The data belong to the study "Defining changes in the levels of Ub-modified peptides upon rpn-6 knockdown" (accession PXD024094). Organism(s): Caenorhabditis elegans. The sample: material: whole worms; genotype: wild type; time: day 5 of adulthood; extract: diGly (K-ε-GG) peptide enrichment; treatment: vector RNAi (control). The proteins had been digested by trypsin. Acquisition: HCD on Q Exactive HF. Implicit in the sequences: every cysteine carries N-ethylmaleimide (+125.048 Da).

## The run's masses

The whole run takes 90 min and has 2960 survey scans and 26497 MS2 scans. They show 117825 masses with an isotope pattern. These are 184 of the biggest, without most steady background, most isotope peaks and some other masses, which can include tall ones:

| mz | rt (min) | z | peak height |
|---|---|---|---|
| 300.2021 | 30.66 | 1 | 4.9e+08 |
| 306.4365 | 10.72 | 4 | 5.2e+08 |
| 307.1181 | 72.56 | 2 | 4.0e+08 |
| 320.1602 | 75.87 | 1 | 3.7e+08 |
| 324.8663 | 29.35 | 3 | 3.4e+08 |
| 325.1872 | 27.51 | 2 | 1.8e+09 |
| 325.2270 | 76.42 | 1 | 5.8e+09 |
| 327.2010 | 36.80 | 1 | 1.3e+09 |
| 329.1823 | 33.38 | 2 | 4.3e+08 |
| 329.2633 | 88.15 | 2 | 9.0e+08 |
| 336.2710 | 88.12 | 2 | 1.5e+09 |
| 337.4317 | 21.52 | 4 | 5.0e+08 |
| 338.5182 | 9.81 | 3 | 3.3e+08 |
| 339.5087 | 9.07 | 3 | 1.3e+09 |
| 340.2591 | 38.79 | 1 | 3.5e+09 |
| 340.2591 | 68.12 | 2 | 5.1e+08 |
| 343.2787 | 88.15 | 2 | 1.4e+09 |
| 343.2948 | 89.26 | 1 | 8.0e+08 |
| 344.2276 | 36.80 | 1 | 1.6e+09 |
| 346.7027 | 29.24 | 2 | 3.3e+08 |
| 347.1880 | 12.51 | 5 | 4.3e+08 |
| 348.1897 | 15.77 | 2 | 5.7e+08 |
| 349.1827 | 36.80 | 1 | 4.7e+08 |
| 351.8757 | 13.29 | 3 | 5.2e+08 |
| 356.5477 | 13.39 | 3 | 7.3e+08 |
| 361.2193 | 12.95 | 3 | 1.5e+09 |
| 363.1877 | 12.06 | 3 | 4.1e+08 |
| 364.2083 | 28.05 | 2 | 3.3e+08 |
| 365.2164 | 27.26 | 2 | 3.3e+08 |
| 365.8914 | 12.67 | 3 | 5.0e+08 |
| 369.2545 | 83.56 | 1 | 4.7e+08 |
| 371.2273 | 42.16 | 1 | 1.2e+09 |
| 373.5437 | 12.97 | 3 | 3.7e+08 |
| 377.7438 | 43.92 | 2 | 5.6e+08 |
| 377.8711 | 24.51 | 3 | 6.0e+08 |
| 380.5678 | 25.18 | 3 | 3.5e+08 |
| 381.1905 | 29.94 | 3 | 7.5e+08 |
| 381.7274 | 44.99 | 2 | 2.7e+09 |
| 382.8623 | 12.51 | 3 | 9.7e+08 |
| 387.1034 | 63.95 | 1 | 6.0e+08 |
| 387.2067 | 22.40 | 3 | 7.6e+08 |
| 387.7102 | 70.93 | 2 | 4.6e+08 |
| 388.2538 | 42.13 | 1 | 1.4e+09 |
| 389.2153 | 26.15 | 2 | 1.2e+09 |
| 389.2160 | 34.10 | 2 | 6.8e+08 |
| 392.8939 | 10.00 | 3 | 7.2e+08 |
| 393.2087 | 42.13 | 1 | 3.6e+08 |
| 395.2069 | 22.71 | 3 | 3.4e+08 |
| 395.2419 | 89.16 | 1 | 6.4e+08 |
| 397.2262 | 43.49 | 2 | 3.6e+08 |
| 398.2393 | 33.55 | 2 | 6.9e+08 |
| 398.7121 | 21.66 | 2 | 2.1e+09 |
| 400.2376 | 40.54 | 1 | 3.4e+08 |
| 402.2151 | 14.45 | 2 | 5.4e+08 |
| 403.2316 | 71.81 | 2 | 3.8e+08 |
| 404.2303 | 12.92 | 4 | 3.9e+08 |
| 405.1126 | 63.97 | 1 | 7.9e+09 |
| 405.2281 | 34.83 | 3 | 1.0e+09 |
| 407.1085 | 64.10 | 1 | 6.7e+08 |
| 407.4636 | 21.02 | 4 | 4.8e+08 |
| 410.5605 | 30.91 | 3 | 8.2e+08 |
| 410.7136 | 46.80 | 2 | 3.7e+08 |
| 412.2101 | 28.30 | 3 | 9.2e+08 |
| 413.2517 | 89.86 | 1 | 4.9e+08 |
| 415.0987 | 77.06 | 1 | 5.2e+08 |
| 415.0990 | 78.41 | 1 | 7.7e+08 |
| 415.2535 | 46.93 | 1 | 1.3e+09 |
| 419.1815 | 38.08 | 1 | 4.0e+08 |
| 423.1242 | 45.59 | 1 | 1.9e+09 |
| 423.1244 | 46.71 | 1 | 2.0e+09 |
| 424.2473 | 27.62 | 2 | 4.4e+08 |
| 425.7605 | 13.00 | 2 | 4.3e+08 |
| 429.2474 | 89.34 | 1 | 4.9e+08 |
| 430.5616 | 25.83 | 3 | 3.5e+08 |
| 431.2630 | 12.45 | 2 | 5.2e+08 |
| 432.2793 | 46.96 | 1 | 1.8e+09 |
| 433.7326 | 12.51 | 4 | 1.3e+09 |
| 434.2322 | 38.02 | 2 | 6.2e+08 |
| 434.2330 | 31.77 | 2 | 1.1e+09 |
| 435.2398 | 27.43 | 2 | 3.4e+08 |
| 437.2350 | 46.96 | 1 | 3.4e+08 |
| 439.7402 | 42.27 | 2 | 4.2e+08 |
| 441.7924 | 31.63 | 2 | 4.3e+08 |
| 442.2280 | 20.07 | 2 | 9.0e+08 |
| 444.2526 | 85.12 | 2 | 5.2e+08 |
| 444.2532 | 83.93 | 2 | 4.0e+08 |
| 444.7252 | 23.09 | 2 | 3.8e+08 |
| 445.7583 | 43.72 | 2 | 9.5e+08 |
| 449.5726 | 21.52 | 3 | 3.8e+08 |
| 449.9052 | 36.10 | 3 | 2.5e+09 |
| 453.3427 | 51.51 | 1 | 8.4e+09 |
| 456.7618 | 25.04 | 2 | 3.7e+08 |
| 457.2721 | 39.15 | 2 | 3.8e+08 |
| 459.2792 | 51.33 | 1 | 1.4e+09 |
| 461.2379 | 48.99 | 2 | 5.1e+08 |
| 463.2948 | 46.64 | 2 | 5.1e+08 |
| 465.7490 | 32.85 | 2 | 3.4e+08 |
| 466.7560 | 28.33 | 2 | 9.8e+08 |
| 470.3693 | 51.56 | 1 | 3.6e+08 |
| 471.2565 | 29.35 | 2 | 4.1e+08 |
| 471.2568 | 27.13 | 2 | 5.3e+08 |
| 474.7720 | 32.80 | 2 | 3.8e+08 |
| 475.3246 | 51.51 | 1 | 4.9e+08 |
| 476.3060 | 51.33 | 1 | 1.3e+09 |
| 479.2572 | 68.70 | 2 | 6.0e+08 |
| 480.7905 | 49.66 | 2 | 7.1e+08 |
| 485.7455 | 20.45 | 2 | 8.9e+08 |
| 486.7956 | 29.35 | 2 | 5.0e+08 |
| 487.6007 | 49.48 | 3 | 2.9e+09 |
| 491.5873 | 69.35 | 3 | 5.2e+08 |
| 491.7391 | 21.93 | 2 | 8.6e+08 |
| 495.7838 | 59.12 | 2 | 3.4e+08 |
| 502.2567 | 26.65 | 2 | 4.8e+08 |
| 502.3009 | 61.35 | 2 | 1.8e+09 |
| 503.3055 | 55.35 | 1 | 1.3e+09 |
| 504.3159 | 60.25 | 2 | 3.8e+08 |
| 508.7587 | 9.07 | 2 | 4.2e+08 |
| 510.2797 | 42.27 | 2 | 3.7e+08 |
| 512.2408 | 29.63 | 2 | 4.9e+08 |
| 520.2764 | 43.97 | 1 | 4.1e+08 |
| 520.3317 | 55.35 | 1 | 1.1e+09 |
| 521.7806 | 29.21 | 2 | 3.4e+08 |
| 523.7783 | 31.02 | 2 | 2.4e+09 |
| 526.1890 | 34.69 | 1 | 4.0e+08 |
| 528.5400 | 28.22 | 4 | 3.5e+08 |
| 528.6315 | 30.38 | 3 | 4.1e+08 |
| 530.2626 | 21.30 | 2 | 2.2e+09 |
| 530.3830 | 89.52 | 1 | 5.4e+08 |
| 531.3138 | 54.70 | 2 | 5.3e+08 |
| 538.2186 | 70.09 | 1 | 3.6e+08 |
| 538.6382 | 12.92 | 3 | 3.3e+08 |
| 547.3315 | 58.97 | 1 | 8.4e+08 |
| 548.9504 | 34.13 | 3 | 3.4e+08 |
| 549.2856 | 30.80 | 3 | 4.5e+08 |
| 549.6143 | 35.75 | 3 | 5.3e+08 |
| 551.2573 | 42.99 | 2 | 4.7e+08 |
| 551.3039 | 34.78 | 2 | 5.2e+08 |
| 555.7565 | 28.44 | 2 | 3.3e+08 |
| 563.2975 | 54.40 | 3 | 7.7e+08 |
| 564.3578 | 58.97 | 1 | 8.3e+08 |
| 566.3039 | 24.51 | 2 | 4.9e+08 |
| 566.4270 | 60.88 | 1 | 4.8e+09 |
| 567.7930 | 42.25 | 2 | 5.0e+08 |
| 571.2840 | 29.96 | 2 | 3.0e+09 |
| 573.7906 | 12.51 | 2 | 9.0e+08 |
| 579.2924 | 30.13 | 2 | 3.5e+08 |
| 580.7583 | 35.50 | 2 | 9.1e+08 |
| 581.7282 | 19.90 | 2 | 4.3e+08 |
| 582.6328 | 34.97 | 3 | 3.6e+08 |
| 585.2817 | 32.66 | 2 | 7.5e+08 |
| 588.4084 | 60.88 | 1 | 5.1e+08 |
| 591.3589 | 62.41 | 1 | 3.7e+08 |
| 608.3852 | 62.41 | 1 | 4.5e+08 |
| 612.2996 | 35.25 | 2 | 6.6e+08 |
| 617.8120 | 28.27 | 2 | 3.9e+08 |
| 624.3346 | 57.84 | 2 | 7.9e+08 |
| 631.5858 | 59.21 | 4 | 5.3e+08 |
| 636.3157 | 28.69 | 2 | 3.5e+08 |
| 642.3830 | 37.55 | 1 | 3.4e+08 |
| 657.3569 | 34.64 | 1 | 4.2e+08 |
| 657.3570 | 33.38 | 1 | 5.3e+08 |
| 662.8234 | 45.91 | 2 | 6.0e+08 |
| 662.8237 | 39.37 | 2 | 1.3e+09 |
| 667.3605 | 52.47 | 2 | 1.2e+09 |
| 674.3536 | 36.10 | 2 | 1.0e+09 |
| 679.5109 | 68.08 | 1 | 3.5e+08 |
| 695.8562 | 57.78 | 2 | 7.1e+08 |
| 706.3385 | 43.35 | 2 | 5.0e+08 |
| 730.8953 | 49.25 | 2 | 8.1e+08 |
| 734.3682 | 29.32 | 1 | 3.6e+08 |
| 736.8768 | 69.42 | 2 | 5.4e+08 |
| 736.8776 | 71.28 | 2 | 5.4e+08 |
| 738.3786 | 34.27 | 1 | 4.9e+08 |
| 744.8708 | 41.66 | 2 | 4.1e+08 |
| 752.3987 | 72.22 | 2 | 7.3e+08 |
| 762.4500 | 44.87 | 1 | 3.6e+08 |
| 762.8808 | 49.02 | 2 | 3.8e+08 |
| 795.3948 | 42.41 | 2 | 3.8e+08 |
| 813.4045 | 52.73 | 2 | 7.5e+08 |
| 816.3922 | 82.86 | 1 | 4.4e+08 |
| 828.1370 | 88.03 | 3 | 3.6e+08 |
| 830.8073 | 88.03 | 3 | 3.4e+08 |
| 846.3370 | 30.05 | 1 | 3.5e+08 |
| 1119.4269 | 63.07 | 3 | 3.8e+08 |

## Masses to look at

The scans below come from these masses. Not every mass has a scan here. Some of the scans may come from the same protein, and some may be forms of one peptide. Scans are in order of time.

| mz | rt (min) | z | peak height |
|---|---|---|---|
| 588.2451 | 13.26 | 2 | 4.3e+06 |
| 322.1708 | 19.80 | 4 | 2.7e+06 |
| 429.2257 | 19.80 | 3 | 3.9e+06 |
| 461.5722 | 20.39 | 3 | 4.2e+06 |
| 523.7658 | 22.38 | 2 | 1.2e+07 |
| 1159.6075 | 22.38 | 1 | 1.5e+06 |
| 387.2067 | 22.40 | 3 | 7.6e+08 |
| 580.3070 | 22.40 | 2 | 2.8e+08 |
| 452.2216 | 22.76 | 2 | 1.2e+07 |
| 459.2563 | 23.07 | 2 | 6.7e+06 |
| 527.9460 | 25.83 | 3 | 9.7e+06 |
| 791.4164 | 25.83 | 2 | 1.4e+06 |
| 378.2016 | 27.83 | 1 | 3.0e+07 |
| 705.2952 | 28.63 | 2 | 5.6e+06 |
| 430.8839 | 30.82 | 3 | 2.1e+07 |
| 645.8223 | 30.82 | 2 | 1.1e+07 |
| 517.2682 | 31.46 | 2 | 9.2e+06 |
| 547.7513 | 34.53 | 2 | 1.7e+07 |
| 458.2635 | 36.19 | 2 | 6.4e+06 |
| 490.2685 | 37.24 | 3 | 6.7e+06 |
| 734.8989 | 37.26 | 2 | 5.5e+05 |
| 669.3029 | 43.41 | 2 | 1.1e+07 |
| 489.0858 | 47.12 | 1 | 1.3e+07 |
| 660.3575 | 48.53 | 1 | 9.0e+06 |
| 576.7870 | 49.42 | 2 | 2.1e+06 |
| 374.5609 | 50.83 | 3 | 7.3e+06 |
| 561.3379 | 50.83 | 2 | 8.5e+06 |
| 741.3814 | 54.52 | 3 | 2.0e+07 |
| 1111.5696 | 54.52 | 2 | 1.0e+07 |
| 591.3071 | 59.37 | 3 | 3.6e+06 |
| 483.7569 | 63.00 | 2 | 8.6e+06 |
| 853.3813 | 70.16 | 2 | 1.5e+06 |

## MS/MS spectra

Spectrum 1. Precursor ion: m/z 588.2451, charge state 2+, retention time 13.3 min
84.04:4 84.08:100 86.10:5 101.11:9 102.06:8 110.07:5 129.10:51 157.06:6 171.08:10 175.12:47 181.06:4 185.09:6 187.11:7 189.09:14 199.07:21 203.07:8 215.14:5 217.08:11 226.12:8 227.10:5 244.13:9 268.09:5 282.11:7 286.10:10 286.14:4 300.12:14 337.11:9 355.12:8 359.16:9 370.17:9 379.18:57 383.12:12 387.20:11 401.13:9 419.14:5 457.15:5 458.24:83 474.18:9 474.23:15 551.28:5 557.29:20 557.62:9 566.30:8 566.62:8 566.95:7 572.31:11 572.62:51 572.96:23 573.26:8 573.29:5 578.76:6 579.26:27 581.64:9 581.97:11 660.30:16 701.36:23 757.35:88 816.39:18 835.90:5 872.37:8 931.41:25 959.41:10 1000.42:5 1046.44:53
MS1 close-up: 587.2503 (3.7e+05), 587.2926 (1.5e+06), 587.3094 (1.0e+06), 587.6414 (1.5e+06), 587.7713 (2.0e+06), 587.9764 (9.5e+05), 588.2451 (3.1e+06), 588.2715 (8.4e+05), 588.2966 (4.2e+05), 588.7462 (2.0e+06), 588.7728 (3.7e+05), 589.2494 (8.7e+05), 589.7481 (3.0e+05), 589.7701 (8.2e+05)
Plausible peptides: {"ESSDPSDPADR": 0.99}
Ion assignments: 84.04 is imm E-H2O | 102.06 is a1+ | 175.12 is y1+ | 185.09 is int PS | 189.09 is a2+ | 199.07 is b2-H2O+ | 203.07 is int SD | 217.08 is b2+ | 282.11 is int SDP-H2O | 286.10 is b3-H2O+ | 300.12 is int SDP | 370.17 is y7-H2O++ | 379.18 is y7++ | 401.13 is b4-H2O+ | 419.14 is b4+ | 458.24 is y4+ | 573.26 is y5+ | 660.30 is y6+ | 757.35 is y7+ | 872.37 is y8+ | 959.41 is y9+ | 1046.44 is y10+

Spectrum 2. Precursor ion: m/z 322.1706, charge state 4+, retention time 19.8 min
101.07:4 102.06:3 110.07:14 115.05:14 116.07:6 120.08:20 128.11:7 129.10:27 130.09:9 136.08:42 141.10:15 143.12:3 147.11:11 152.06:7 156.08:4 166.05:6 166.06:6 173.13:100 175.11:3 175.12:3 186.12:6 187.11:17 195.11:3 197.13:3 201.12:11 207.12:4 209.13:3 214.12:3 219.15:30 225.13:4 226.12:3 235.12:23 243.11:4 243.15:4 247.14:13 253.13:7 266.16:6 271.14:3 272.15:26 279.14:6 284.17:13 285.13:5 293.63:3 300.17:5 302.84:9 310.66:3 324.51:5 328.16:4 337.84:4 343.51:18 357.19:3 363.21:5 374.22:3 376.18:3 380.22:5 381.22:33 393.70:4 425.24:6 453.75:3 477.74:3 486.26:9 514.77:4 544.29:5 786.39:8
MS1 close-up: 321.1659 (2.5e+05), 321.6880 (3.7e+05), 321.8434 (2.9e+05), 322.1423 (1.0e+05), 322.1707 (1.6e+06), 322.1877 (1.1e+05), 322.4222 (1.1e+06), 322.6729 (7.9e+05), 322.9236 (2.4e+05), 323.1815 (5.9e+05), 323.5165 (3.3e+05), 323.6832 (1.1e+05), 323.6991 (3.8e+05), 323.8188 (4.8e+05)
Plausible peptides: {"SLGK(gg)NQYPHK": 0.99}
Ion assignments: 101.07 is imm Q | 110.07 is imm H | 129.10 is y1-H2O+ | 130.09 is y1-NH3+ | 136.08 is imm Y | 147.11 is y1+ | 173.13 is a2+ | 201.12 is b2+ | 207.12 is int PH-CO | 235.12 is int PH | 243.11 is int NQ | 266.16 is y2-H2O+ | 284.17 is y2+ | 300.17 is int GK(gg) | 328.16 is y5-NH3++ | 343.51 is y7+++ | 357.19 is int K(gg)N | 363.21 is y3-H2O+ | 381.22 is y3+ | 393.70 is y6++ | 514.77 is y7++ | 544.29 is y4+ | 786.39 is y6+

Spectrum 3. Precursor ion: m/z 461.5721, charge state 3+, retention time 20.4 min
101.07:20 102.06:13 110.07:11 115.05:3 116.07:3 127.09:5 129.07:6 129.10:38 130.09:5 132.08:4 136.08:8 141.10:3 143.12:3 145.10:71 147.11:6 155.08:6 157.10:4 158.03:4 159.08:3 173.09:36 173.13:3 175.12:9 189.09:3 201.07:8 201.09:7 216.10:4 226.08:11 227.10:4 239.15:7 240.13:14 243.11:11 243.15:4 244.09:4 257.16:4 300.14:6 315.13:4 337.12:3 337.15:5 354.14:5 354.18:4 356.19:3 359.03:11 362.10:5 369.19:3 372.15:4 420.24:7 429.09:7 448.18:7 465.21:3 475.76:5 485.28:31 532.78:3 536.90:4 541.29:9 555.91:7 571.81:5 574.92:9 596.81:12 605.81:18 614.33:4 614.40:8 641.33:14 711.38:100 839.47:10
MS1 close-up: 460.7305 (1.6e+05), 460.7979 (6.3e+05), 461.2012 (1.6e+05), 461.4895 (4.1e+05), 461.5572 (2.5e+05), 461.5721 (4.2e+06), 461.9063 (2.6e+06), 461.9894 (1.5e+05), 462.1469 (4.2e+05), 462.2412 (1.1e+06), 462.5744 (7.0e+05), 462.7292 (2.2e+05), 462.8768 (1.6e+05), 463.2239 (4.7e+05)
Plausible peptides: {"TAENQKPEPNVR": 0.99}
Ion assignments: 101.07 is imm Q | 102.06 is imm E | 145.10 is a2+ | 155.08 is b2-H2O+ | 173.09 is b2+ | 175.12 is y1+ | 201.09 is int AE | 216.10 is int EN-CO | 226.08 is int EN-H2O | 227.10 is int PE | 243.11 is int NQ | 243.15 is y4++ | 244.09 is int EN | 257.16 is y2-NH3+ | 315.13 is int AEN | 354.14 is int ENQ-H2O | 356.19 is y6++ | 372.15 is int ENQ | 420.24 is y7++ | 475.76 is y8-NH3++ | 485.28 is y4+ | 532.78 is y9-NH3++ | 541.29 is y9++ | 596.81 is y10-H2O++ | 605.81 is y10++ | 614.33 is y5+ | 641.33 is y11++ | 711.38 is y6+ | 839.47 is y7+

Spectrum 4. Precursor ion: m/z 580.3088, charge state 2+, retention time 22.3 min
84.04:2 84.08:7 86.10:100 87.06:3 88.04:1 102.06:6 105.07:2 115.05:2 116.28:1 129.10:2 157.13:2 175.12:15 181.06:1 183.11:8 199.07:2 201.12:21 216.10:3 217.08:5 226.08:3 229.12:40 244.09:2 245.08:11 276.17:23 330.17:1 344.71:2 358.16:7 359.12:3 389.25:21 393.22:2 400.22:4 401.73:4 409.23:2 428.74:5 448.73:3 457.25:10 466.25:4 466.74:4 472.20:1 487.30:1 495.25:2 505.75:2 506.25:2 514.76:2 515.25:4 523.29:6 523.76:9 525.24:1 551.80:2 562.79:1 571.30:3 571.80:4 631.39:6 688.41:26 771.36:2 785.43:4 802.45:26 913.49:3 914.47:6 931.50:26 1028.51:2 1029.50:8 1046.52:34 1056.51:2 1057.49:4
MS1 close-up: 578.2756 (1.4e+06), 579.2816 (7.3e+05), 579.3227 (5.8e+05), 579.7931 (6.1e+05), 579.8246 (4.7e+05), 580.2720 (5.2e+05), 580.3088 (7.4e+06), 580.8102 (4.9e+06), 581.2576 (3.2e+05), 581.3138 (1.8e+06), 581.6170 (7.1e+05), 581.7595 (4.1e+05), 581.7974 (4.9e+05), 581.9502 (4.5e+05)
Plausible peptides: {"IDENGK(gg)ITR": 0.99}
Ion assignments: 84.04 is imm E-H2O | 86.10 is imm L/I | 87.06 is imm N | 88.04 is imm D | 102.06 is imm E | 175.12 is y1+ | 201.12 is a2+ | 216.10 is int EN-CO | 217.08 is int DE-CO | 226.08 is int EN-H2O | 229.12 is b2+ | 244.09 is int EN | 245.08 is int DE | 276.17 is y2+ | 330.17 is a3+ | 344.71 is y5++ | 358.16 is b3+ | 359.12 is int DEN | 389.25 is y3+ | 393.22 is y6-NH3++ | 401.73 is y6++ | 457.25 is y7-H2O++ | 466.25 is y7++ | 472.20 is b4+ | 514.76 is y8-H2O++ | 515.25 is y8-NH3++ | 523.76 is y8++ | 571.30 is precursor-H2O++ | 571.80 is precursor-NH3++ | 631.39 is y4+ | 688.41 is y5+ | 771.36 is b6+ | 785.43 is y6-NH3+ | 802.45 is y6+ | 913.49 is y7-H2O+ | 914.47 is y7-NH3+ | 931.50 is y7+ | 1028.51 is y8-H2O+ | 1029.50 is y8-NH3+ | 1046.52 is y8+

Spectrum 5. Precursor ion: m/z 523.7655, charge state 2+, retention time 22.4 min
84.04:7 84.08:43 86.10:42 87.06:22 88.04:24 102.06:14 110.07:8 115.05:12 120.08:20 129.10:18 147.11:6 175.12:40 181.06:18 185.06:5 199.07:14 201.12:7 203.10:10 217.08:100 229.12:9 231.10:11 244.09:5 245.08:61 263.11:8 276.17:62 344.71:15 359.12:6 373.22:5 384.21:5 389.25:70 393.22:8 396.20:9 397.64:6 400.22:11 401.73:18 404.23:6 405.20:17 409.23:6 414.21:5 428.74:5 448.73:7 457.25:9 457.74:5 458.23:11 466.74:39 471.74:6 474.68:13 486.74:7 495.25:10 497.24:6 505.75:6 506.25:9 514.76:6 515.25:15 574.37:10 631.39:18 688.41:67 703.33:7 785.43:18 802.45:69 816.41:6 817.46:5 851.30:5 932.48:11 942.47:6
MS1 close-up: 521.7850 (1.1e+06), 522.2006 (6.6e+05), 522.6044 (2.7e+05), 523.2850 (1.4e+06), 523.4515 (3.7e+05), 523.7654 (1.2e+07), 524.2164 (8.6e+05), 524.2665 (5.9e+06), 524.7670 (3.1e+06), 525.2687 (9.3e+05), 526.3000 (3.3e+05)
Relative to scan 4, this peptide measures about 113.09 Da lighter. The two peak together, so the shorter may have broken off the longer in the ion source. Shared peaks include that scan's y1+, y2+, y3+, y4+, y5+, y5++, y6+ and y6++. Shifted by that mass: that scan's b3+ to 245.08 (b2+ here), b4+ to 359.12 (b3+ here).
Plausible peptides: {"DENGK(gg)ITR": 0.99}
Ion assignments: 84.04 is imm E-H2O | 86.10 is imm L/I | 87.06 is imm N | 88.04 is a1+ | 102.06 is imm E | 175.12 is y1+ | 217.08 is a2+ | 244.09 is int EN | 245.08 is b2+ | 276.17 is y2+ | 344.71 is y5++ | 359.12 is b3+ | 389.25 is y3+ | 393.22 is y6-NH3++ | 401.73 is y6++ | 414.21 is int NGK(gg) | 457.25 is y7-H2O++ | 457.74 is y7-NH3++ | 514.76 is precursor-H2O++ | 515.25 is precursor-NH3++ | 631.39 is y4+ | 688.41 is y5+ | 785.43 is y6-NH3+ | 802.45 is y6+

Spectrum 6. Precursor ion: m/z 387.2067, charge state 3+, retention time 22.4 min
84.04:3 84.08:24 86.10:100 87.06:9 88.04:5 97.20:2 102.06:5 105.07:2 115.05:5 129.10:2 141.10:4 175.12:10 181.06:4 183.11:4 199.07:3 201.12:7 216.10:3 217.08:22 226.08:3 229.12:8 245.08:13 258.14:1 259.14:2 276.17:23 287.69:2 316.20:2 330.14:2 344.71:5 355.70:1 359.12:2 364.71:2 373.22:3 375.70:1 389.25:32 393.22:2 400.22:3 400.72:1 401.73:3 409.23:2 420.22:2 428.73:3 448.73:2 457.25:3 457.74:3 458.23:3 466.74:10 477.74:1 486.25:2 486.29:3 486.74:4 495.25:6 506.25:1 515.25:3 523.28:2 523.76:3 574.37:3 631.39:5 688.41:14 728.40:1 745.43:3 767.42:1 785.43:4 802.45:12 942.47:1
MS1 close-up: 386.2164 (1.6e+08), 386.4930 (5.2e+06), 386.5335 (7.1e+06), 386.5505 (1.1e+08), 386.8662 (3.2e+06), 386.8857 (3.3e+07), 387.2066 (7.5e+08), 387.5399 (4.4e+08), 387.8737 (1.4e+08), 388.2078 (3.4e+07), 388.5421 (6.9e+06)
Same neutral mass as scan 4, at another charge and at about the same time. The peaks in common include scan 4's y2+, y3+, y4+, y5+, y5++, y6+, y6++ and y8++.
Plausible peptides: {"IDENGK(gg)ITR": 0.99}
Ion assignments: 84.04 is imm E-H2O | 86.10 is imm L/I | 87.06 is imm N | 88.04 is imm D | 102.06 is imm E | 175.12 is y1+ | 201.12 is a2+ | 217.08 is int DE-CO | 229.12 is b2+ | 245.08 is int DE | 259.14 is y2-NH3+ | 276.17 is y2+ | 316.20 is y4++ | 344.71 is y5++ | 359.12 is int DEN | 389.25 is y3+ | 393.22 is y6-NH3++ | 401.73 is y6++ | 457.25 is y7-H2O++ | 457.74 is y7-NH3++ | 515.25 is y8-NH3++ | 523.76 is y8++ | 631.39 is y4+ | 688.41 is y5+ | 785.43 is y6-NH3+ | 802.45 is y6+

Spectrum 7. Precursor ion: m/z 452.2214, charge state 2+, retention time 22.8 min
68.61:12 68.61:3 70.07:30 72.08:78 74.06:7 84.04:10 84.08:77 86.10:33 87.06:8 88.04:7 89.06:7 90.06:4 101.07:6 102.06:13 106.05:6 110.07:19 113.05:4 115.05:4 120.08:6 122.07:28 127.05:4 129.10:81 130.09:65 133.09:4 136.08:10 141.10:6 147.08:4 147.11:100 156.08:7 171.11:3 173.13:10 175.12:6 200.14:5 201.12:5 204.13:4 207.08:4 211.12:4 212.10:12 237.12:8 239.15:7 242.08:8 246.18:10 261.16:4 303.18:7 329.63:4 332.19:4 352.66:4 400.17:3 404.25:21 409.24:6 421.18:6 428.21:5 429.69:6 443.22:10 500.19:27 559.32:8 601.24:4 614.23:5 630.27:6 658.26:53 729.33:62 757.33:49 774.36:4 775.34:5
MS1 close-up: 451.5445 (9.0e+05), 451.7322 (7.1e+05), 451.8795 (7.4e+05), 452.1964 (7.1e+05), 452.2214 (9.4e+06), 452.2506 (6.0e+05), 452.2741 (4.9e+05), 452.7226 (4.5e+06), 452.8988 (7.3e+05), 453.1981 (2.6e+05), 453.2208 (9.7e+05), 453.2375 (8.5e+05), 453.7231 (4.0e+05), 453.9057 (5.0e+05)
Plausible peptides: not identified

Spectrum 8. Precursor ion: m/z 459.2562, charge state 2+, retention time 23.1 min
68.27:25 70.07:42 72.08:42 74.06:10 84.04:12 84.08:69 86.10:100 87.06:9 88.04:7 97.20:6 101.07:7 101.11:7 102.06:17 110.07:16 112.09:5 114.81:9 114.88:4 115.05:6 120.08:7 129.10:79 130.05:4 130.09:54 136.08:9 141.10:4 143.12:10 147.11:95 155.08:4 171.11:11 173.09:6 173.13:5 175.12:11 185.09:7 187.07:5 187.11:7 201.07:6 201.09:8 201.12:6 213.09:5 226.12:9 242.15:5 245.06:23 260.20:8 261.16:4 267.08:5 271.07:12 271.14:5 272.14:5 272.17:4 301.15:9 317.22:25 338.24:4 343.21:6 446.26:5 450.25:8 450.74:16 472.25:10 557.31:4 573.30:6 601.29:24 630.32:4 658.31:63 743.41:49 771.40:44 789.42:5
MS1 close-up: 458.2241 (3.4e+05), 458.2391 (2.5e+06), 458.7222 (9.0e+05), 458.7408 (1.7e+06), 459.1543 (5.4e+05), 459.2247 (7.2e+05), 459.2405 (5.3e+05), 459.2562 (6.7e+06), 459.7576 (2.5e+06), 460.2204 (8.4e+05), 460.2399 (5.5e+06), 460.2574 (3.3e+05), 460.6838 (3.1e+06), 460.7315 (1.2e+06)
Plausible peptides: {"RDTVEGLK": 0.98}
Ion assignments: 72.08 is imm V | 74.06 is imm T | 84.04 is imm E-H2O | 84.08 is imm K-NH3 | 86.10 is imm L/I | 88.04 is imm D | 101.11 is imm K | 102.06 is imm E | 112.09 is imm R-NH3 | 129.10 is y1-H2O+ | 130.09 is y1-NH3+ | 143.12 is int GL-CO | 147.11 is y1+ | 171.11 is int GL | 187.07 is int EG | 201.12 is int TV | 260.20 is y2+ | 272.14 is b2+ | 301.15 is b5++ | 317.22 is y3+ | 446.26 is y4+ | 450.25 is precursor-H2O++ | 450.74 is precursor-NH3++ | 472.25 is b4+ | 573.30 is a5+ | 601.29 is b5+ | 630.32 is a6+ | 658.31 is b6+ | 743.41 is a7+ | 771.40 is b7+

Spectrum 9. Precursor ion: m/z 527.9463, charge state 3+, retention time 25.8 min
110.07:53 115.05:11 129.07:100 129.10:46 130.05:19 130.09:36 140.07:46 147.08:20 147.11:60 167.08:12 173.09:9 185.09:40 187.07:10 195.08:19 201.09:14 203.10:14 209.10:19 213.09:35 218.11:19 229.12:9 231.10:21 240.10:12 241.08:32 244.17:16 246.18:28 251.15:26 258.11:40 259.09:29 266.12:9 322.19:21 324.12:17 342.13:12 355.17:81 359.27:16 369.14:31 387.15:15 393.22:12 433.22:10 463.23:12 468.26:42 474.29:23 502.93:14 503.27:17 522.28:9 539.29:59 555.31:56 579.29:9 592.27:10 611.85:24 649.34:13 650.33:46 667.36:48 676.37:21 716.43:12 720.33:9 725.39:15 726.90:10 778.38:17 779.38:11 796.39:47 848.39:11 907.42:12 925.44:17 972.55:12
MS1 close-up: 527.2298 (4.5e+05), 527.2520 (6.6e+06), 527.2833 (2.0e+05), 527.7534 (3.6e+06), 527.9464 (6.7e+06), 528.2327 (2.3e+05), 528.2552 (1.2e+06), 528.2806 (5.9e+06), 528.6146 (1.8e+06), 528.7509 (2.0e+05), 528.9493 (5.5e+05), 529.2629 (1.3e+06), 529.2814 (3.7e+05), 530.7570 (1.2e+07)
Plausible peptides: {"ETEIHQQK(gg)DIVK": 0.99}
Ion assignments: 110.07 is imm H | 129.10 is y1-H2O+ | 130.09 is y1-NH3+ | 147.11 is y1+ | 203.10 is a2+ | 213.09 is b2-H2O+ | 231.10 is b2+ | 246.18 is y2+ | 342.13 is b3-H2O+ | 359.27 is y3+ | 474.29 is y4+ | 522.28 is precursor-NH3+++ | 555.31 is y8++ | 592.27 is b5-H2O+ | 611.85 is y9++ | 676.37 is y10++ | 716.43 is y5+ | 720.33 is b6-H2O+ | 726.90 is y11++ | 848.39 is b7-H2O+ | 972.55 is y7+

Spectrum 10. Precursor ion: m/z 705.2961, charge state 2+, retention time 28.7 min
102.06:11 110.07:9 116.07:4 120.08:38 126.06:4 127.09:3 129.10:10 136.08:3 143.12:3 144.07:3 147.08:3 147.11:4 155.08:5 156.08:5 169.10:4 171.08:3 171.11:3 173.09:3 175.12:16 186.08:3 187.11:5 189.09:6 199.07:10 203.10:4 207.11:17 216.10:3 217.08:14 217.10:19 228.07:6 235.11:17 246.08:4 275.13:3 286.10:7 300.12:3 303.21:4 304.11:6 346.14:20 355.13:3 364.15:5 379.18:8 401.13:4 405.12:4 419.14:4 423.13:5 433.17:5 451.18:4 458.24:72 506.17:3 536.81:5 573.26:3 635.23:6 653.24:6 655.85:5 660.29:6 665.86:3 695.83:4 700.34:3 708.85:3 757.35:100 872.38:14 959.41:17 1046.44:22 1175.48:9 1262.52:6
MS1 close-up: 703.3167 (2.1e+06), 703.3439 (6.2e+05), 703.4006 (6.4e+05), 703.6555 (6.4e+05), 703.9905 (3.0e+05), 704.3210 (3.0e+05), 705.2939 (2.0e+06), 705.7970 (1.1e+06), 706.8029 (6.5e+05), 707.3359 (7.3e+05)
Compared with scan 1, this peptide measures about 234.10 Da heavier. Recurring here: that scan's y4+, y5+, y6+, y7+, y7++, y8+, y9+ and y10+. Moved by the same mass: that scan's b2+ to 451.18 (b4+ here), b4+ to 653.24 (b6+ here).
Plausible peptides: {"FSESSDPSDPADR": 0.99}
Ion assignments: 102.06 is imm E | 120.08 is imm F | 169.10 is int PA | 175.12 is y1+ | 189.09 is int SE-CO | 199.07 is int SE-H2O | 207.11 is a2+ | 217.08 is int SE | 217.10 is b2-H2O+ | 235.11 is b2+ | 286.10 is int SES-H2O | 300.12 is int SDP | 304.11 is int SES | 346.14 is b3-H2O+ | 364.15 is b3+ | 379.18 is y7++ | 419.14 is int ESSD | 433.17 is b4-H2O+ | 451.18 is b4+ | 458.24 is y4+ | 573.26 is y5+ | 635.23 is b6-H2O+ | 653.24 is b6+ | 660.29 is y6+ | 757.35 is y7+ | 872.38 is y8+ | 959.41 is y9+ | 1046.44 is y10+ | 1175.48 is y11+ | 1262.52 is y12+

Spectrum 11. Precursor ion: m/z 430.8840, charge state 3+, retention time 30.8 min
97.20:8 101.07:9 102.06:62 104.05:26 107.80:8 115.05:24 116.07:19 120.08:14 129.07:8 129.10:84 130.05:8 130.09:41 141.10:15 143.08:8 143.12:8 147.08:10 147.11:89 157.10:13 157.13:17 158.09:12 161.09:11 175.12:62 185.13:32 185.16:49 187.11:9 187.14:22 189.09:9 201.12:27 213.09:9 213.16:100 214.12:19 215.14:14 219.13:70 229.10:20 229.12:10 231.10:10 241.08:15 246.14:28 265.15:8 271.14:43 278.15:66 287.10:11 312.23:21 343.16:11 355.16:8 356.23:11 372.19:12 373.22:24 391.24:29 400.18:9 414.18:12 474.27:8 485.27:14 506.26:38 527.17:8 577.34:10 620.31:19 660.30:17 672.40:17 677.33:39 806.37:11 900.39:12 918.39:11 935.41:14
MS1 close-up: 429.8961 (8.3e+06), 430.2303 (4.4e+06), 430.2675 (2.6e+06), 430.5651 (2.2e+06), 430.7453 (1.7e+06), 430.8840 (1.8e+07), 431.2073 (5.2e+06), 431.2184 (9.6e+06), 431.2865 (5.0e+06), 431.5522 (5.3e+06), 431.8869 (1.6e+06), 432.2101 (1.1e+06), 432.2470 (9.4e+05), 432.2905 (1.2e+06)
Plausible peptides: {"LK(gg)EEGNDLMK": 0.99}
Ion assignments: 102.06 is imm E | 104.05 is imm M | 129.10 is y1-H2O+ | 130.09 is y1-NH3+ | 147.11 is y1+ | 278.15 is y2+ | 287.10 is int GND | 343.16 is int NDL | 356.23 is b2+ | 391.24 is y3+ | 400.18 is int GNDL | 485.27 is b3+ | 506.26 is y4+ | 620.31 is y5+ | 660.30 is y6-NH3+ | 677.33 is y6+ | 806.37 is y7+ | 918.39 is y8-NH3+ | 935.41 is y8+

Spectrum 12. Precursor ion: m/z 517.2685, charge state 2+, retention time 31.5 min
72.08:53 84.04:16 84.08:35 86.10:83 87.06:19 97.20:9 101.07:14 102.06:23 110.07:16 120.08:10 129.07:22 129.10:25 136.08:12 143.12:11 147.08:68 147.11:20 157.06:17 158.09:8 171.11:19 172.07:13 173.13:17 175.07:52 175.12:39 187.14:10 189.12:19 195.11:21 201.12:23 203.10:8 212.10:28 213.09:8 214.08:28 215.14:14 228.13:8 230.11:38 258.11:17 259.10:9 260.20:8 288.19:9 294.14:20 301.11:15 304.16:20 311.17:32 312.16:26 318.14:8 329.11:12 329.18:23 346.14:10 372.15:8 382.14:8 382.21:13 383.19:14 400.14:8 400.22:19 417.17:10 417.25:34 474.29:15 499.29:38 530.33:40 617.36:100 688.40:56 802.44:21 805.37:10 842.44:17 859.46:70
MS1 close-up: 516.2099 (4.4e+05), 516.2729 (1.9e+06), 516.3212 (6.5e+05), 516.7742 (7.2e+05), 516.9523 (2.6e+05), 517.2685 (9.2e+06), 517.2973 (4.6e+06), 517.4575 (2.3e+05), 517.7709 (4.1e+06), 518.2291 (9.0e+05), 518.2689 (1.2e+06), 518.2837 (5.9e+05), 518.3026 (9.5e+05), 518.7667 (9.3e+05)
Plausible peptides: {"SSGNASLIER": 0.99}
Ion assignments: 84.04 is imm E-H2O | 86.10 is imm L/I | 87.06 is imm N | 102.06 is imm E | 147.08 is a2+ | 157.06 is b2-H2O+ | 158.09 is y1-NH3+ | 172.07 is int GN | 173.13 is int SL-CO | 175.07 is b2+ | 175.12 is y1+ | 201.12 is int SL | 214.08 is b3-H2O+ | 259.10 is int SGN | 304.16 is y2+ | 329.11 is b4-NH3+ | 346.14 is b4+ | 400.14 is b5-NH3+ | 400.22 is y3-NH3+ | 417.17 is b5+ | 417.25 is y3+ | 530.33 is y4+ | 617.36 is y5+ | 688.40 is y6+ | 802.44 is y7+ | 842.44 is y8-NH3+ | 859.46 is y8+

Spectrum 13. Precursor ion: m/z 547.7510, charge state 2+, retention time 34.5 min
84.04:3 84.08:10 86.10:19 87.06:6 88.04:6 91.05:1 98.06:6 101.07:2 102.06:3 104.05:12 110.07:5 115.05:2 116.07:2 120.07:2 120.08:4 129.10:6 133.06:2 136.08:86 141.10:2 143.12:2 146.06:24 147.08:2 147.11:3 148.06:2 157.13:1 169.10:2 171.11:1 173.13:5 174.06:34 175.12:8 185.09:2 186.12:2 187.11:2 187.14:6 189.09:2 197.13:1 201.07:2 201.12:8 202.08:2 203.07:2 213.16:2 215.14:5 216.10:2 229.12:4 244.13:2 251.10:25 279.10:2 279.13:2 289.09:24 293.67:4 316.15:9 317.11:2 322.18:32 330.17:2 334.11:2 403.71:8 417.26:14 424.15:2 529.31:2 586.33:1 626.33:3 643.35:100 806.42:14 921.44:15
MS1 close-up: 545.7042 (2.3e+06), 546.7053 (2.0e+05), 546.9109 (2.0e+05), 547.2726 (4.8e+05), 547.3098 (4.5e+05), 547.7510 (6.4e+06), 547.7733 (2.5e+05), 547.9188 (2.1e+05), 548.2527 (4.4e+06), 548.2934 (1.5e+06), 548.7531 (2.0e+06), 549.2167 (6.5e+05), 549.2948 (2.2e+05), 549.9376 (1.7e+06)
Plausible peptides: {"(ac)-MDYPEK(gg)R": 0.70, "other": 0.30}
Ion assignments: 84.04 is imm E-H2O | 88.04 is imm D | 102.06 is imm E | 104.05 is imm M | 136.08 is imm Y | 146.06 is a1+ | 174.06 is b1+ | 175.12 is y1+ | 251.10 is int DY-CO | 279.10 is int DY | 289.09 is b2+ | 322.18 is y4++ | 403.71 is y5++ | 417.26 is y2+ | 424.15 is a3+ | 626.33 is y4-NH3+ | 643.35 is y4+ | 806.42 is y5+ | 921.44 is y6+

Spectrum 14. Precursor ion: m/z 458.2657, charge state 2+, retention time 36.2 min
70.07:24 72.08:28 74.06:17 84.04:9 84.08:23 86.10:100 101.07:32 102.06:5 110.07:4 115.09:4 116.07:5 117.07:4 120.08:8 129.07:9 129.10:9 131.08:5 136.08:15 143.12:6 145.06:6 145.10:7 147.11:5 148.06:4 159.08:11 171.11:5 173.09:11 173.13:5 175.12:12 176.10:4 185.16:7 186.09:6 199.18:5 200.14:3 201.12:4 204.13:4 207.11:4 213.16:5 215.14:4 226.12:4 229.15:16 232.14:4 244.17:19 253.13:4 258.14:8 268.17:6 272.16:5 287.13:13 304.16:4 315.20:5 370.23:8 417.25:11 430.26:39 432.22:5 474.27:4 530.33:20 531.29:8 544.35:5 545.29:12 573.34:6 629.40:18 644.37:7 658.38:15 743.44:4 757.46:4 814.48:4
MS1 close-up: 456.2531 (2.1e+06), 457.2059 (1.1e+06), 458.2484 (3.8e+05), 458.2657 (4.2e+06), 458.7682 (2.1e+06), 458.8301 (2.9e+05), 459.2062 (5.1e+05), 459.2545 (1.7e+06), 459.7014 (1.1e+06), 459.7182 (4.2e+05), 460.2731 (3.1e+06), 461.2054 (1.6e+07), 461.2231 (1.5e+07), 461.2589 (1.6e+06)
Plausible peptides: {"TGQVILER": 0.99}
Ion assignments: 72.08 is imm V | 74.06 is a1+ | 84.04 is imm E-H2O | 86.10 is imm L/I | 101.07 is imm Q | 102.06 is imm E | 131.08 is a2+ | 159.08 is b2+ | 175.12 is y1+ | 287.13 is b3+ | 304.16 is y2+ | 315.20 is y5++ | 370.23 is y6-H2O++ | 417.25 is y3+ | 530.33 is y4+ | 629.40 is y5+ | 757.46 is y6+ | 814.48 is y7+

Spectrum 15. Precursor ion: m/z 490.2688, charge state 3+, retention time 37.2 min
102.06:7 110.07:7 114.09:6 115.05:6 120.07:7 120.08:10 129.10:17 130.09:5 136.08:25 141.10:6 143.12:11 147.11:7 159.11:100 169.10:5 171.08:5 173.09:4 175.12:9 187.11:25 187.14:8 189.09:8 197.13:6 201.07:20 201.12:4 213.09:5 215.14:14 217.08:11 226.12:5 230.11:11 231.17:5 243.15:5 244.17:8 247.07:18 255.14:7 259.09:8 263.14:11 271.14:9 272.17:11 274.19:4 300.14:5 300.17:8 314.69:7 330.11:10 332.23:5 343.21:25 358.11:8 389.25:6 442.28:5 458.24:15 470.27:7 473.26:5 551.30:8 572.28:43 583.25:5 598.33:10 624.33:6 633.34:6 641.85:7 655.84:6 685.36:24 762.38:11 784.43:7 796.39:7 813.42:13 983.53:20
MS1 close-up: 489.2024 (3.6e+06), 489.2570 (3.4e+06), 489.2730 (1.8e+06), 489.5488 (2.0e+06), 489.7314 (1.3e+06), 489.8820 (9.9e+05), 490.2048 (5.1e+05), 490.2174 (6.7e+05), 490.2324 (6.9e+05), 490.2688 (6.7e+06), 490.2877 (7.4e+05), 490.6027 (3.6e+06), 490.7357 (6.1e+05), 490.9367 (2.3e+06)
Plausible peptides: {"SVGK(gg)GIQINDAPR": 0.99}
Ion assignments: 159.11 is a2+ | 169.10 is b2-H2O+ | 175.12 is y1+ | 187.11 is b2+ | 226.12 is b3-H2O+ | 255.14 is y2-NH3+ | 272.17 is y2+ | 300.17 is int GK(gg) | 343.21 is y3+ | 458.24 is y4+ | 470.27 is int GK(gg)GI | 572.28 is y5+ | 633.34 is y11-NH3++ | 641.85 is y11++ | 685.36 is y6+ | 784.43 is b7+ | 796.39 is y7-NH3+ | 813.42 is y7+ | 983.53 is y9+

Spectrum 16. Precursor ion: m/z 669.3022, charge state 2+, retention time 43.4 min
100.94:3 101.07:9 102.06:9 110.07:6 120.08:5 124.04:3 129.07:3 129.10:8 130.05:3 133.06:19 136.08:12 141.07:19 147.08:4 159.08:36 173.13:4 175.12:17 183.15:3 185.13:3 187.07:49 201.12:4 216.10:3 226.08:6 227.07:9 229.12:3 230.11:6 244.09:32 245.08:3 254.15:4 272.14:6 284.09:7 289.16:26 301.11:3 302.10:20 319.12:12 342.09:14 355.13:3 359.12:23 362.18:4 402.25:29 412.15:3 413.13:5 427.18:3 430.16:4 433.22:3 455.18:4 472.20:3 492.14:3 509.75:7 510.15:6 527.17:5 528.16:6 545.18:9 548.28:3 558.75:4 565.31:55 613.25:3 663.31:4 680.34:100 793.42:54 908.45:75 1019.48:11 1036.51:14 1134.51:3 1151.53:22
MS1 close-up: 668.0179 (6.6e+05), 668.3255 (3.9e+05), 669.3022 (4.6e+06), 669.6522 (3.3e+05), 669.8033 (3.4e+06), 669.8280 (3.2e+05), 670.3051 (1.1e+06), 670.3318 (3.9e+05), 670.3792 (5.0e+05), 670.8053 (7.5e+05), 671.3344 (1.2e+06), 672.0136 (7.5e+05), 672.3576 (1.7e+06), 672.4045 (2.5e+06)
Plausible peptides: {"GEDQDIDYLNR": 0.99}
Ion assignments: 101.07 is imm Q | 102.06 is imm E | 136.08 is imm Y | 159.08 is a2+ | 175.12 is y1+ | 187.07 is b2+ | 201.12 is int DI-CO | 216.10 is int DQ-CO | 227.07 is int ED-H2O | 229.12 is int DI | 244.09 is int DQ | 245.08 is int ED | 272.14 is y2-NH3+ | 284.09 is b3-H2O+ | 289.16 is y2+ | 302.10 is b3+ | 359.12 is int DQD | 402.25 is y3+ | 412.15 is b4-H2O+ | 413.13 is b4-NH3+ | 430.16 is b4+ | 472.20 is int DQDI | 509.75 is y8-H2O++ | 527.17 is b5-H2O+ | 528.16 is b5-NH3+ | 545.18 is b5+ | 548.28 is y4-NH3+ | 565.31 is y4+ | 663.31 is y5-NH3+ | 680.34 is y5+ | 793.42 is y6+ | 908.45 is y7+ | 1019.48 is y8-NH3+ | 1036.51 is y8+ | 1134.51 is y9-NH3+ | 1151.53 is y9+

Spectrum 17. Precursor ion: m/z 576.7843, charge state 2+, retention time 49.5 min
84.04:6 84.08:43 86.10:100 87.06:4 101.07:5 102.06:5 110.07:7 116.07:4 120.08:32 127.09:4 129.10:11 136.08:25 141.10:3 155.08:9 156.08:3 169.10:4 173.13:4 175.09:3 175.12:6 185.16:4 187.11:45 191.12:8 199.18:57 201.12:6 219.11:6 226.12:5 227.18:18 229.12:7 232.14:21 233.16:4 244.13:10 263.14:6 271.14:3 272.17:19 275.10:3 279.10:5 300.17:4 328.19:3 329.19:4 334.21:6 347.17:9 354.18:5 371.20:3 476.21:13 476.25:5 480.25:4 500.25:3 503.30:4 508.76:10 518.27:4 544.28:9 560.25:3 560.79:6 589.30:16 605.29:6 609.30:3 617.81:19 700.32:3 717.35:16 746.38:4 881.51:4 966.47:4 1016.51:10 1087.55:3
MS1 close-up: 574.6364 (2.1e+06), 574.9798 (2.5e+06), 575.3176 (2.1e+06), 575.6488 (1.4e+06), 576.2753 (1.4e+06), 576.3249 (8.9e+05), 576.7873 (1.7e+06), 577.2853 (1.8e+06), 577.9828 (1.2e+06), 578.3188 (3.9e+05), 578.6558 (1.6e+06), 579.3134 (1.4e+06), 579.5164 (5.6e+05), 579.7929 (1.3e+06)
Plausible peptides: no reliable match

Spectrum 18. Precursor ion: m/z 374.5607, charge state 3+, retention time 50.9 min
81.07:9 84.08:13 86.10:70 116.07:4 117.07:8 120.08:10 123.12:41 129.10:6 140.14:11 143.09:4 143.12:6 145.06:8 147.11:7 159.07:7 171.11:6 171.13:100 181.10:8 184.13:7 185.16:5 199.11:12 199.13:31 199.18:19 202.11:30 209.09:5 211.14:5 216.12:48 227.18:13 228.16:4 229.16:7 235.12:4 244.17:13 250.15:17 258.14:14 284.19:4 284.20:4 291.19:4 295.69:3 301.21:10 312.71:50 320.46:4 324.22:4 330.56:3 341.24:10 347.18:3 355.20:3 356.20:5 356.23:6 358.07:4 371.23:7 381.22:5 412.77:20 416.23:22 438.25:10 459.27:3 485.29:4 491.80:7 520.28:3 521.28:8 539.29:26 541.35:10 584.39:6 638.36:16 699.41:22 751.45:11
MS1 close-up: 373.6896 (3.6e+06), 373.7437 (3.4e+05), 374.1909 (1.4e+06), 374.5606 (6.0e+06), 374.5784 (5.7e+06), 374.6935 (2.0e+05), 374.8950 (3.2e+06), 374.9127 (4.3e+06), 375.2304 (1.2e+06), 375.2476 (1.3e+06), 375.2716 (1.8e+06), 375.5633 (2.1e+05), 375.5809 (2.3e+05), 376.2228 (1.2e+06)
Plausible peptides: {"SGLLLVTGPHK": 0.98}
Ion assignments: 84.08 is imm K-NH3 | 86.10 is imm L/I | 117.07 is a2+ | 129.10 is y1-H2O+ | 145.06 is b2+ | 147.11 is y1+ | 258.14 is b3+ | 284.20 is int GLL | 355.20 is int VTGP | 371.23 is b4+ | 381.22 is y3+ | 438.25 is y4+ | 521.28 is y5-H2O+ | 539.29 is y5+ | 638.36 is y6+ | 751.45 is y7+

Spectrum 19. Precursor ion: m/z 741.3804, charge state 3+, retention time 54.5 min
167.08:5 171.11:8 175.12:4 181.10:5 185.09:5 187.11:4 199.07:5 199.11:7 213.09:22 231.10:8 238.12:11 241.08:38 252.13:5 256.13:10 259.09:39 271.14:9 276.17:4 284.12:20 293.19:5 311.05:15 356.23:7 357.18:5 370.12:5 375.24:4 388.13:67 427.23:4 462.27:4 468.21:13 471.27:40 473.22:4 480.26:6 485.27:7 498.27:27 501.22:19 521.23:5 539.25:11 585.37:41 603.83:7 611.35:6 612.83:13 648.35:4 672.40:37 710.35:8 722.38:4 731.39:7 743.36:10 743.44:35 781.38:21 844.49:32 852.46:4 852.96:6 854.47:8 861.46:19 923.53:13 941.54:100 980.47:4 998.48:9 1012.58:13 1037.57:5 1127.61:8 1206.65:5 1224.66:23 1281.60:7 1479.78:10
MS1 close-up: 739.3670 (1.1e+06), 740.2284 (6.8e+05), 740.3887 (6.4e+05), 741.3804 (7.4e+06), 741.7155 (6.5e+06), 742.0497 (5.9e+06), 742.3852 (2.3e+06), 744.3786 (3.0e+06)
Plausible peptides: {"(ac)-SEEIK(gg)PSAPDAPTASPIVTR": 0.99}
Ion assignments: 167.08 is int PS-H2O | 171.11 is int PT-CO | 175.12 is y1+ | 181.10 is int PT-H2O | 185.09 is int PS | 199.11 is int PT | 213.09 is int PD | 231.10 is a2+ | 238.12 is int PSA-H2O | 241.08 is b2-H2O+ | 256.13 is int PSA | 259.09 is b2+ | 276.17 is y2+ | 284.12 is int APD | 293.19 is y5++ | 356.23 is int IK(gg) | 357.18 is int PTAS | 370.12 is b3-H2O+ | 375.24 is y3+ | 388.13 is b3+ | 427.23 is int K(gg)PS | 462.27 is y9-H2O++ | 468.21 is int PSAPD | 471.27 is y9++ | 473.22 is a4+ | 485.27 is int EIK(gg) | 498.27 is int K(gg)PSA | 501.22 is b4+ | 539.25 is int PSAPDA | 585.37 is y5+ | 603.83 is y12-H2O++ | 612.83 is y12++ | 648.35 is y13++ | 672.40 is y6+ | 731.39 is y15-H2O++ | 743.36 is b5+ | 743.44 is y7+ | 844.49 is y8+ | 852.46 is y16-H2O++ | 852.96 is y16-H2O++ M+1 | 861.46 is y16++ | 923.53 is y9-H2O+ | 941.54 is y9+ | 980.47 is b8-H2O+ | 998.48 is b8+ | 1012.58 is y10+ | 1127.61 is y11+ | 1206.65 is y12-H2O+ | 1224.66 is y12+ | 1281.60 is b11+ | 1479.78 is y15+

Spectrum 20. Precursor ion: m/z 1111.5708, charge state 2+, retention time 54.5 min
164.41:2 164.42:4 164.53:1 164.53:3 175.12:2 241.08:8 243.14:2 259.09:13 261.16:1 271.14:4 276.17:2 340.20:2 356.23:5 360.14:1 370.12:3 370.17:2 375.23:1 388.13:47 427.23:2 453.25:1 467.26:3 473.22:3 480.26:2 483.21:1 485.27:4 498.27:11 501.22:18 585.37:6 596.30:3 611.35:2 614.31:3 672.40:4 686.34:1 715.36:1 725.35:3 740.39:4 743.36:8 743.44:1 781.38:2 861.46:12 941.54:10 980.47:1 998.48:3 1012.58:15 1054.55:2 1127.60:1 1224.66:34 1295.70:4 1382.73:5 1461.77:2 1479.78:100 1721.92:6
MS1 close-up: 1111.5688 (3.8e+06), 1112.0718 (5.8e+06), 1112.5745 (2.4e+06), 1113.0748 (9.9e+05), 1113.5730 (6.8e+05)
Same neutral mass as scan 19, in a different charge state and at about the same time. Recurring here: scan 19's y6+, y7+, y9+, y10+, y11+, y12+, y15+ and y16++.
Plausible peptides: {"(ac)-SEEIK(gg)PSAPDAPTASPIVTR": 0.99}
Ion assignments: 175.12 is y1+ | 241.08 is b2-H2O+ | 259.09 is b2+ | 276.17 is y2+ | 340.20 is int K(gg)P | 356.23 is int IK(gg) | 360.14 is a3+ | 370.12 is b3-H2O+ | 375.23 is y3+ | 388.13 is b3+ | 427.23 is int K(gg)PS | 467.26 is int EIK(gg)-H2O | 473.22 is a4+ | 483.21 is b4-H2O+ | 485.27 is int EIK(gg) | 498.27 is int K(gg)PSA | 501.22 is b4+ | 585.37 is y5+ | 614.31 is int EEIK(gg) | 672.40 is y6+ | 715.36 is a5+ | 725.35 is b5-H2O+ | 740.39 is y15++ | 743.36 is b5+ | 743.44 is y7+ | 861.46 is y16++ | 941.54 is y9+ | 980.47 is b8-H2O+ | 998.48 is b8+ | 1012.58 is y10+ | 1127.60 is y11+ | 1224.66 is y12+ | 1295.70 is y13+ | 1382.73 is y14+ | 1461.77 is y15-H2O+ | 1479.78 is y15+ | 1721.92 is y16+

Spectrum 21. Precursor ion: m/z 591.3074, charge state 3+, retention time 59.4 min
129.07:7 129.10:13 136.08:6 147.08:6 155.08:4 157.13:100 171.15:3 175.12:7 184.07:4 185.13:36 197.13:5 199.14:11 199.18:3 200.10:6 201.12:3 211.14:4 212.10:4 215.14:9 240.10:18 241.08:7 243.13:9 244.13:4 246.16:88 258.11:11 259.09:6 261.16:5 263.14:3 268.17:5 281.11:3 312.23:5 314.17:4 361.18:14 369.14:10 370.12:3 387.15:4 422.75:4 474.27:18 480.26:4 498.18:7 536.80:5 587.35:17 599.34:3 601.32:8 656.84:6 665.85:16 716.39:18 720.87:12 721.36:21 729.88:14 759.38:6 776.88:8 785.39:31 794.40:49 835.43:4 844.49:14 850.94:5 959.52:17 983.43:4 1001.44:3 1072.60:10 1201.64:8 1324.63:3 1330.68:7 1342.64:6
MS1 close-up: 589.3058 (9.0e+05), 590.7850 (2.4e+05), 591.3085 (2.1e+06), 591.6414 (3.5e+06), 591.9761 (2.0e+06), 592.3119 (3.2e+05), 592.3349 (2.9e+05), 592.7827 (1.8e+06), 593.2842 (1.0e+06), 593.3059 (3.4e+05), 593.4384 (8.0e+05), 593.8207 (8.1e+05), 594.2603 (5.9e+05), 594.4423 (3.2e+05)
Plausible peptides: {"ALEQEELDKELLDAR": 0.99}
Ion assignments: 157.13 is a2+ | 175.12 is y1+ | 185.13 is b2+ | 215.14 is int LE-CO | 240.10 is int EQ-H2O | 241.08 is int EE-H2O | 243.13 is int LE | 244.13 is int DK | 246.16 is y2+ | 258.11 is int EQ | 259.09 is int EE | 314.17 is b3+ | 361.18 is y3+ | 369.14 is int EQE-H2O | 387.15 is int EQE | 422.75 is y7++ | 474.27 is y4+ | 480.26 is y8++ | 536.80 is y9++ | 587.35 is y5+ | 601.32 is y10++ | 656.84 is y11-H2O++ | 665.85 is y11++ | 716.39 is y6+ | 720.87 is y12-H2O++ | 721.36 is y12-NH3++ | 729.88 is y12++ | 785.39 is y13-H2O++ | 794.40 is y13++ | 844.49 is y7+ | 850.94 is y14++ | 959.52 is y8+ | 1072.60 is y9+ | 1201.64 is y10+ | 1330.68 is y11+

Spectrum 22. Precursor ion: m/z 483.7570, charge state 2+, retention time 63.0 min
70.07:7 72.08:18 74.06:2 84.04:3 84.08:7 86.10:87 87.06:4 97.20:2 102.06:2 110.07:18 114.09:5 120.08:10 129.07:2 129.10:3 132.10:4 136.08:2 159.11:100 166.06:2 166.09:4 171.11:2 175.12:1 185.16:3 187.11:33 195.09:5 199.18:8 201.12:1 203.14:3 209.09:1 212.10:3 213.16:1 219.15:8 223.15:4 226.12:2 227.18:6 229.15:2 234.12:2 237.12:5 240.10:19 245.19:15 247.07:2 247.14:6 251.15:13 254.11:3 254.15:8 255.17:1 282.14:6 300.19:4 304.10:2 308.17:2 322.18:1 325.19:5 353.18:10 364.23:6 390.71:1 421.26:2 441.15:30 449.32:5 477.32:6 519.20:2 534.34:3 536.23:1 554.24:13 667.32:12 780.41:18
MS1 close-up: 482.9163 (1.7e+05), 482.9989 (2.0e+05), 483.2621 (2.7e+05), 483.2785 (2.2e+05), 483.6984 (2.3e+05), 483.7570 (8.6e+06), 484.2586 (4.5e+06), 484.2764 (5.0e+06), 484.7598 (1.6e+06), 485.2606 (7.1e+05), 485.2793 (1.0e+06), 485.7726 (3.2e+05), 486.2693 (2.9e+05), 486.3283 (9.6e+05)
Plausible peptides: {"SVIILHGC": 0.99}
Ion assignments: 72.08 is imm V | 86.10 is imm L/I | 110.07 is imm H | 159.11 is a2+ | 185.16 is int VI-CO | 187.11 is b2+ | 195.09 is int HG | 199.18 is int II-CO | 213.16 is int VI | 223.15 is int LH-CO | 227.18 is int II | 247.07 is y1+ | 251.15 is int LH | 300.19 is b3+ | 304.10 is y2+ | 308.17 is int LHG | 364.23 is int ILH | 390.71 is y6++ | 421.26 is int ILHG | 441.15 is y3+ | 477.32 is int IILH | 536.23 is y4-H2O+ | 554.24 is y4+ | 667.32 is y5+ | 780.41 is y6+

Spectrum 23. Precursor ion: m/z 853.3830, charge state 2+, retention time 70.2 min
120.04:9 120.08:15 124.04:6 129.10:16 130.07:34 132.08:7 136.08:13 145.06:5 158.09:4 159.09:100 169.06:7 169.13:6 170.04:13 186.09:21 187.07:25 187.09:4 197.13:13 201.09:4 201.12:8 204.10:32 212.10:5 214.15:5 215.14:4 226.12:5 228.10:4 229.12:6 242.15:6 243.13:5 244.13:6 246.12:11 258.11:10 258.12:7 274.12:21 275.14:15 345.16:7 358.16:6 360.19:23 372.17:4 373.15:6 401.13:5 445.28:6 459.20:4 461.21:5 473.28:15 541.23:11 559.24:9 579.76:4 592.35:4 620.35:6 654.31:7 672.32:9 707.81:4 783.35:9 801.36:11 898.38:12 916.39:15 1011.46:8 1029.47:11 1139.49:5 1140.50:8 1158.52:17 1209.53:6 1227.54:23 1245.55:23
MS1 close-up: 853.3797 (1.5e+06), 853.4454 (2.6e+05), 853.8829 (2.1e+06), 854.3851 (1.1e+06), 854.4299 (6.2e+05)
Plausible peptides: {"EADKDLEDLESWANA": 0.99}
Ion assignments: 159.09 is imm W | 186.09 is y2-H2O+ | 187.07 is y2-NH3+ | 201.09 is b2+ | 201.12 is int DL-CO | 204.10 is y2+ | 215.14 is int LE-CO | 229.12 is int DL | 243.13 is int LE | 244.13 is int DK | 246.12 is int SW-CO | 258.11 is y3-NH3+ | 258.12 is int WA | 274.12 is int SW | 275.14 is y3+ | 345.16 is int SWA | 358.16 is int DLE | 372.17 is int WAN | 459.20 is int SWAN | 461.21 is y4+ | 541.23 is b5-H2O+ | 559.24 is b5+ | 579.76 is b10++ | 654.31 is b6-H2O+ | 672.32 is b6+ | 783.35 is b7-H2O+ | 801.36 is b7+ | 898.38 is b8-H2O+ | 916.39 is b8+ | 1011.46 is b9-H2O+ | 1029.47 is b9+ | 1140.50 is b10-H2O+ | 1158.52 is b10+ | 1227.54 is b11-H2O+ | 1245.55 is b11+

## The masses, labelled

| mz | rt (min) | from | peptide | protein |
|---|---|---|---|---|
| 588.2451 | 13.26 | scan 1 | ESSDPSDPADR | lmn-1 |
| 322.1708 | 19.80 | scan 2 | SLGK(gg)NQYPHK | rpl-6 |
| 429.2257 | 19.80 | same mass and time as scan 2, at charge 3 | SLGK(gg)NQYPHK | rpl-6 |
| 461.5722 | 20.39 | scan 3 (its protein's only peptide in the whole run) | TAENQKPEPNVR | eif-2A (rests on one peptide) |
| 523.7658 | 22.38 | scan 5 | DENGK(gg)ITR | rps-27A |
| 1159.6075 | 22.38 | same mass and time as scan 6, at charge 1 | IDENGK(gg)ITR | rps-27A |
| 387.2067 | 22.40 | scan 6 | IDENGK(gg)ITR | rps-27A |
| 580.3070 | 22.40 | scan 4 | IDENGK(gg)ITR | rps-27A |
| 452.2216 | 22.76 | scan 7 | unknown | - |
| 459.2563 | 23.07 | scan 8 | RDTVEGLK | lmn-1 |
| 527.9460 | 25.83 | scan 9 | ETEIHQQK(gg)DIVK | hpo-34 |
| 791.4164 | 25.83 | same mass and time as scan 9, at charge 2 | ETEIHQQK(gg)DIVK | hpo-34 |
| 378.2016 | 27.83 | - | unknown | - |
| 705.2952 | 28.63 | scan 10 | FSESSDPSDPADR | lmn-1 |
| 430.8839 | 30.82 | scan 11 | LK(gg)EEGNDLMK | sgt-1 |
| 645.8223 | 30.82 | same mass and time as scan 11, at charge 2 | LK(gg)EEGNDLMK | sgt-1 |
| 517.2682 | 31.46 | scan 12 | SSGNASLIER | lmn-1 |
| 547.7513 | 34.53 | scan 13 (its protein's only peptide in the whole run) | (ac)-MDYPEK(gg)R (uncertain) | C51E3.6, if the peptide is right (rests on one peptide) |
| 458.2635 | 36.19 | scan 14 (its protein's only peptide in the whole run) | TGQVILER | acs-21 (rests on one peptide) |
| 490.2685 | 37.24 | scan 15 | SVGK(gg)GIQINDAPR | hpo-34 |
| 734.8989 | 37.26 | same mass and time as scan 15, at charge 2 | SVGK(gg)GIQINDAPR | hpo-34 |
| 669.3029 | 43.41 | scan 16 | GEDQDIDYLNR | lmn-1 |
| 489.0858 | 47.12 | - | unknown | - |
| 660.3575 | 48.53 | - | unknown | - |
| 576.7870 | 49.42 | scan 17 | unknown | - |
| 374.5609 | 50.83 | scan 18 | SGLLLVTGPHK | rpl-6 |
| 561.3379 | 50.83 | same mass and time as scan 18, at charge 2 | SGLLLVTGPHK | rpl-6 |
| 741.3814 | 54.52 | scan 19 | (ac)-SEEIK(gg)PSAPDAPTASPIVTR | sgt-1 |
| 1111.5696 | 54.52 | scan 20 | (ac)-SEEIK(gg)PSAPDAPTASPIVTR | sgt-1 |
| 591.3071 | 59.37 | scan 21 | ALEQEELDKELLDAR | vps-32.1 |
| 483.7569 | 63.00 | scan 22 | SVIILHGC | got-1.2 |
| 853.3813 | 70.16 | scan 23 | EADKDLEDLESWANA | vps-32.1 |

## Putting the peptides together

- Scans 1, 8, 10, 12 and 16: 5 peptides of Lamin-1 (lmn-1, Q21443). These scans cover residues 187-194, 313-322, 425-435 and 550-562 of its 566 residues.
- Scans 2 and 18: 2 peptides of Large ribosomal subunit protein eL6 (rpl-6, P47991). These scans cover residues 98-108 and 205-214 of its 217 residues.
- Scans 4, 5 and 6: 2 peptides of Ubiquitin-like protein 1-ribosomal protein eS31 fusion protein (rps-27A, P37165). These scans cover residues 102-110 of its 163 residues.
- Scans 9 and 15: 2 peptides of ZM domain-containing protein (hpo-34, Q6A2D2). These scans cover residues 453-464 and 1357-1369 of its 1453 residues.
- Scans 11, 19 and 20: 2 peptides of SGTA homodimerisation domain-containing protein (sgt-1, Q21746). These scans cover residues 2-21 and 108-117 of its 337 residues.
- Scans 21 and 23: 2 peptides of Charged multivesicular body protein 4b (vps-32.1, Q18886). These scans cover residues 167-181 and 207-221 of its 221 residues.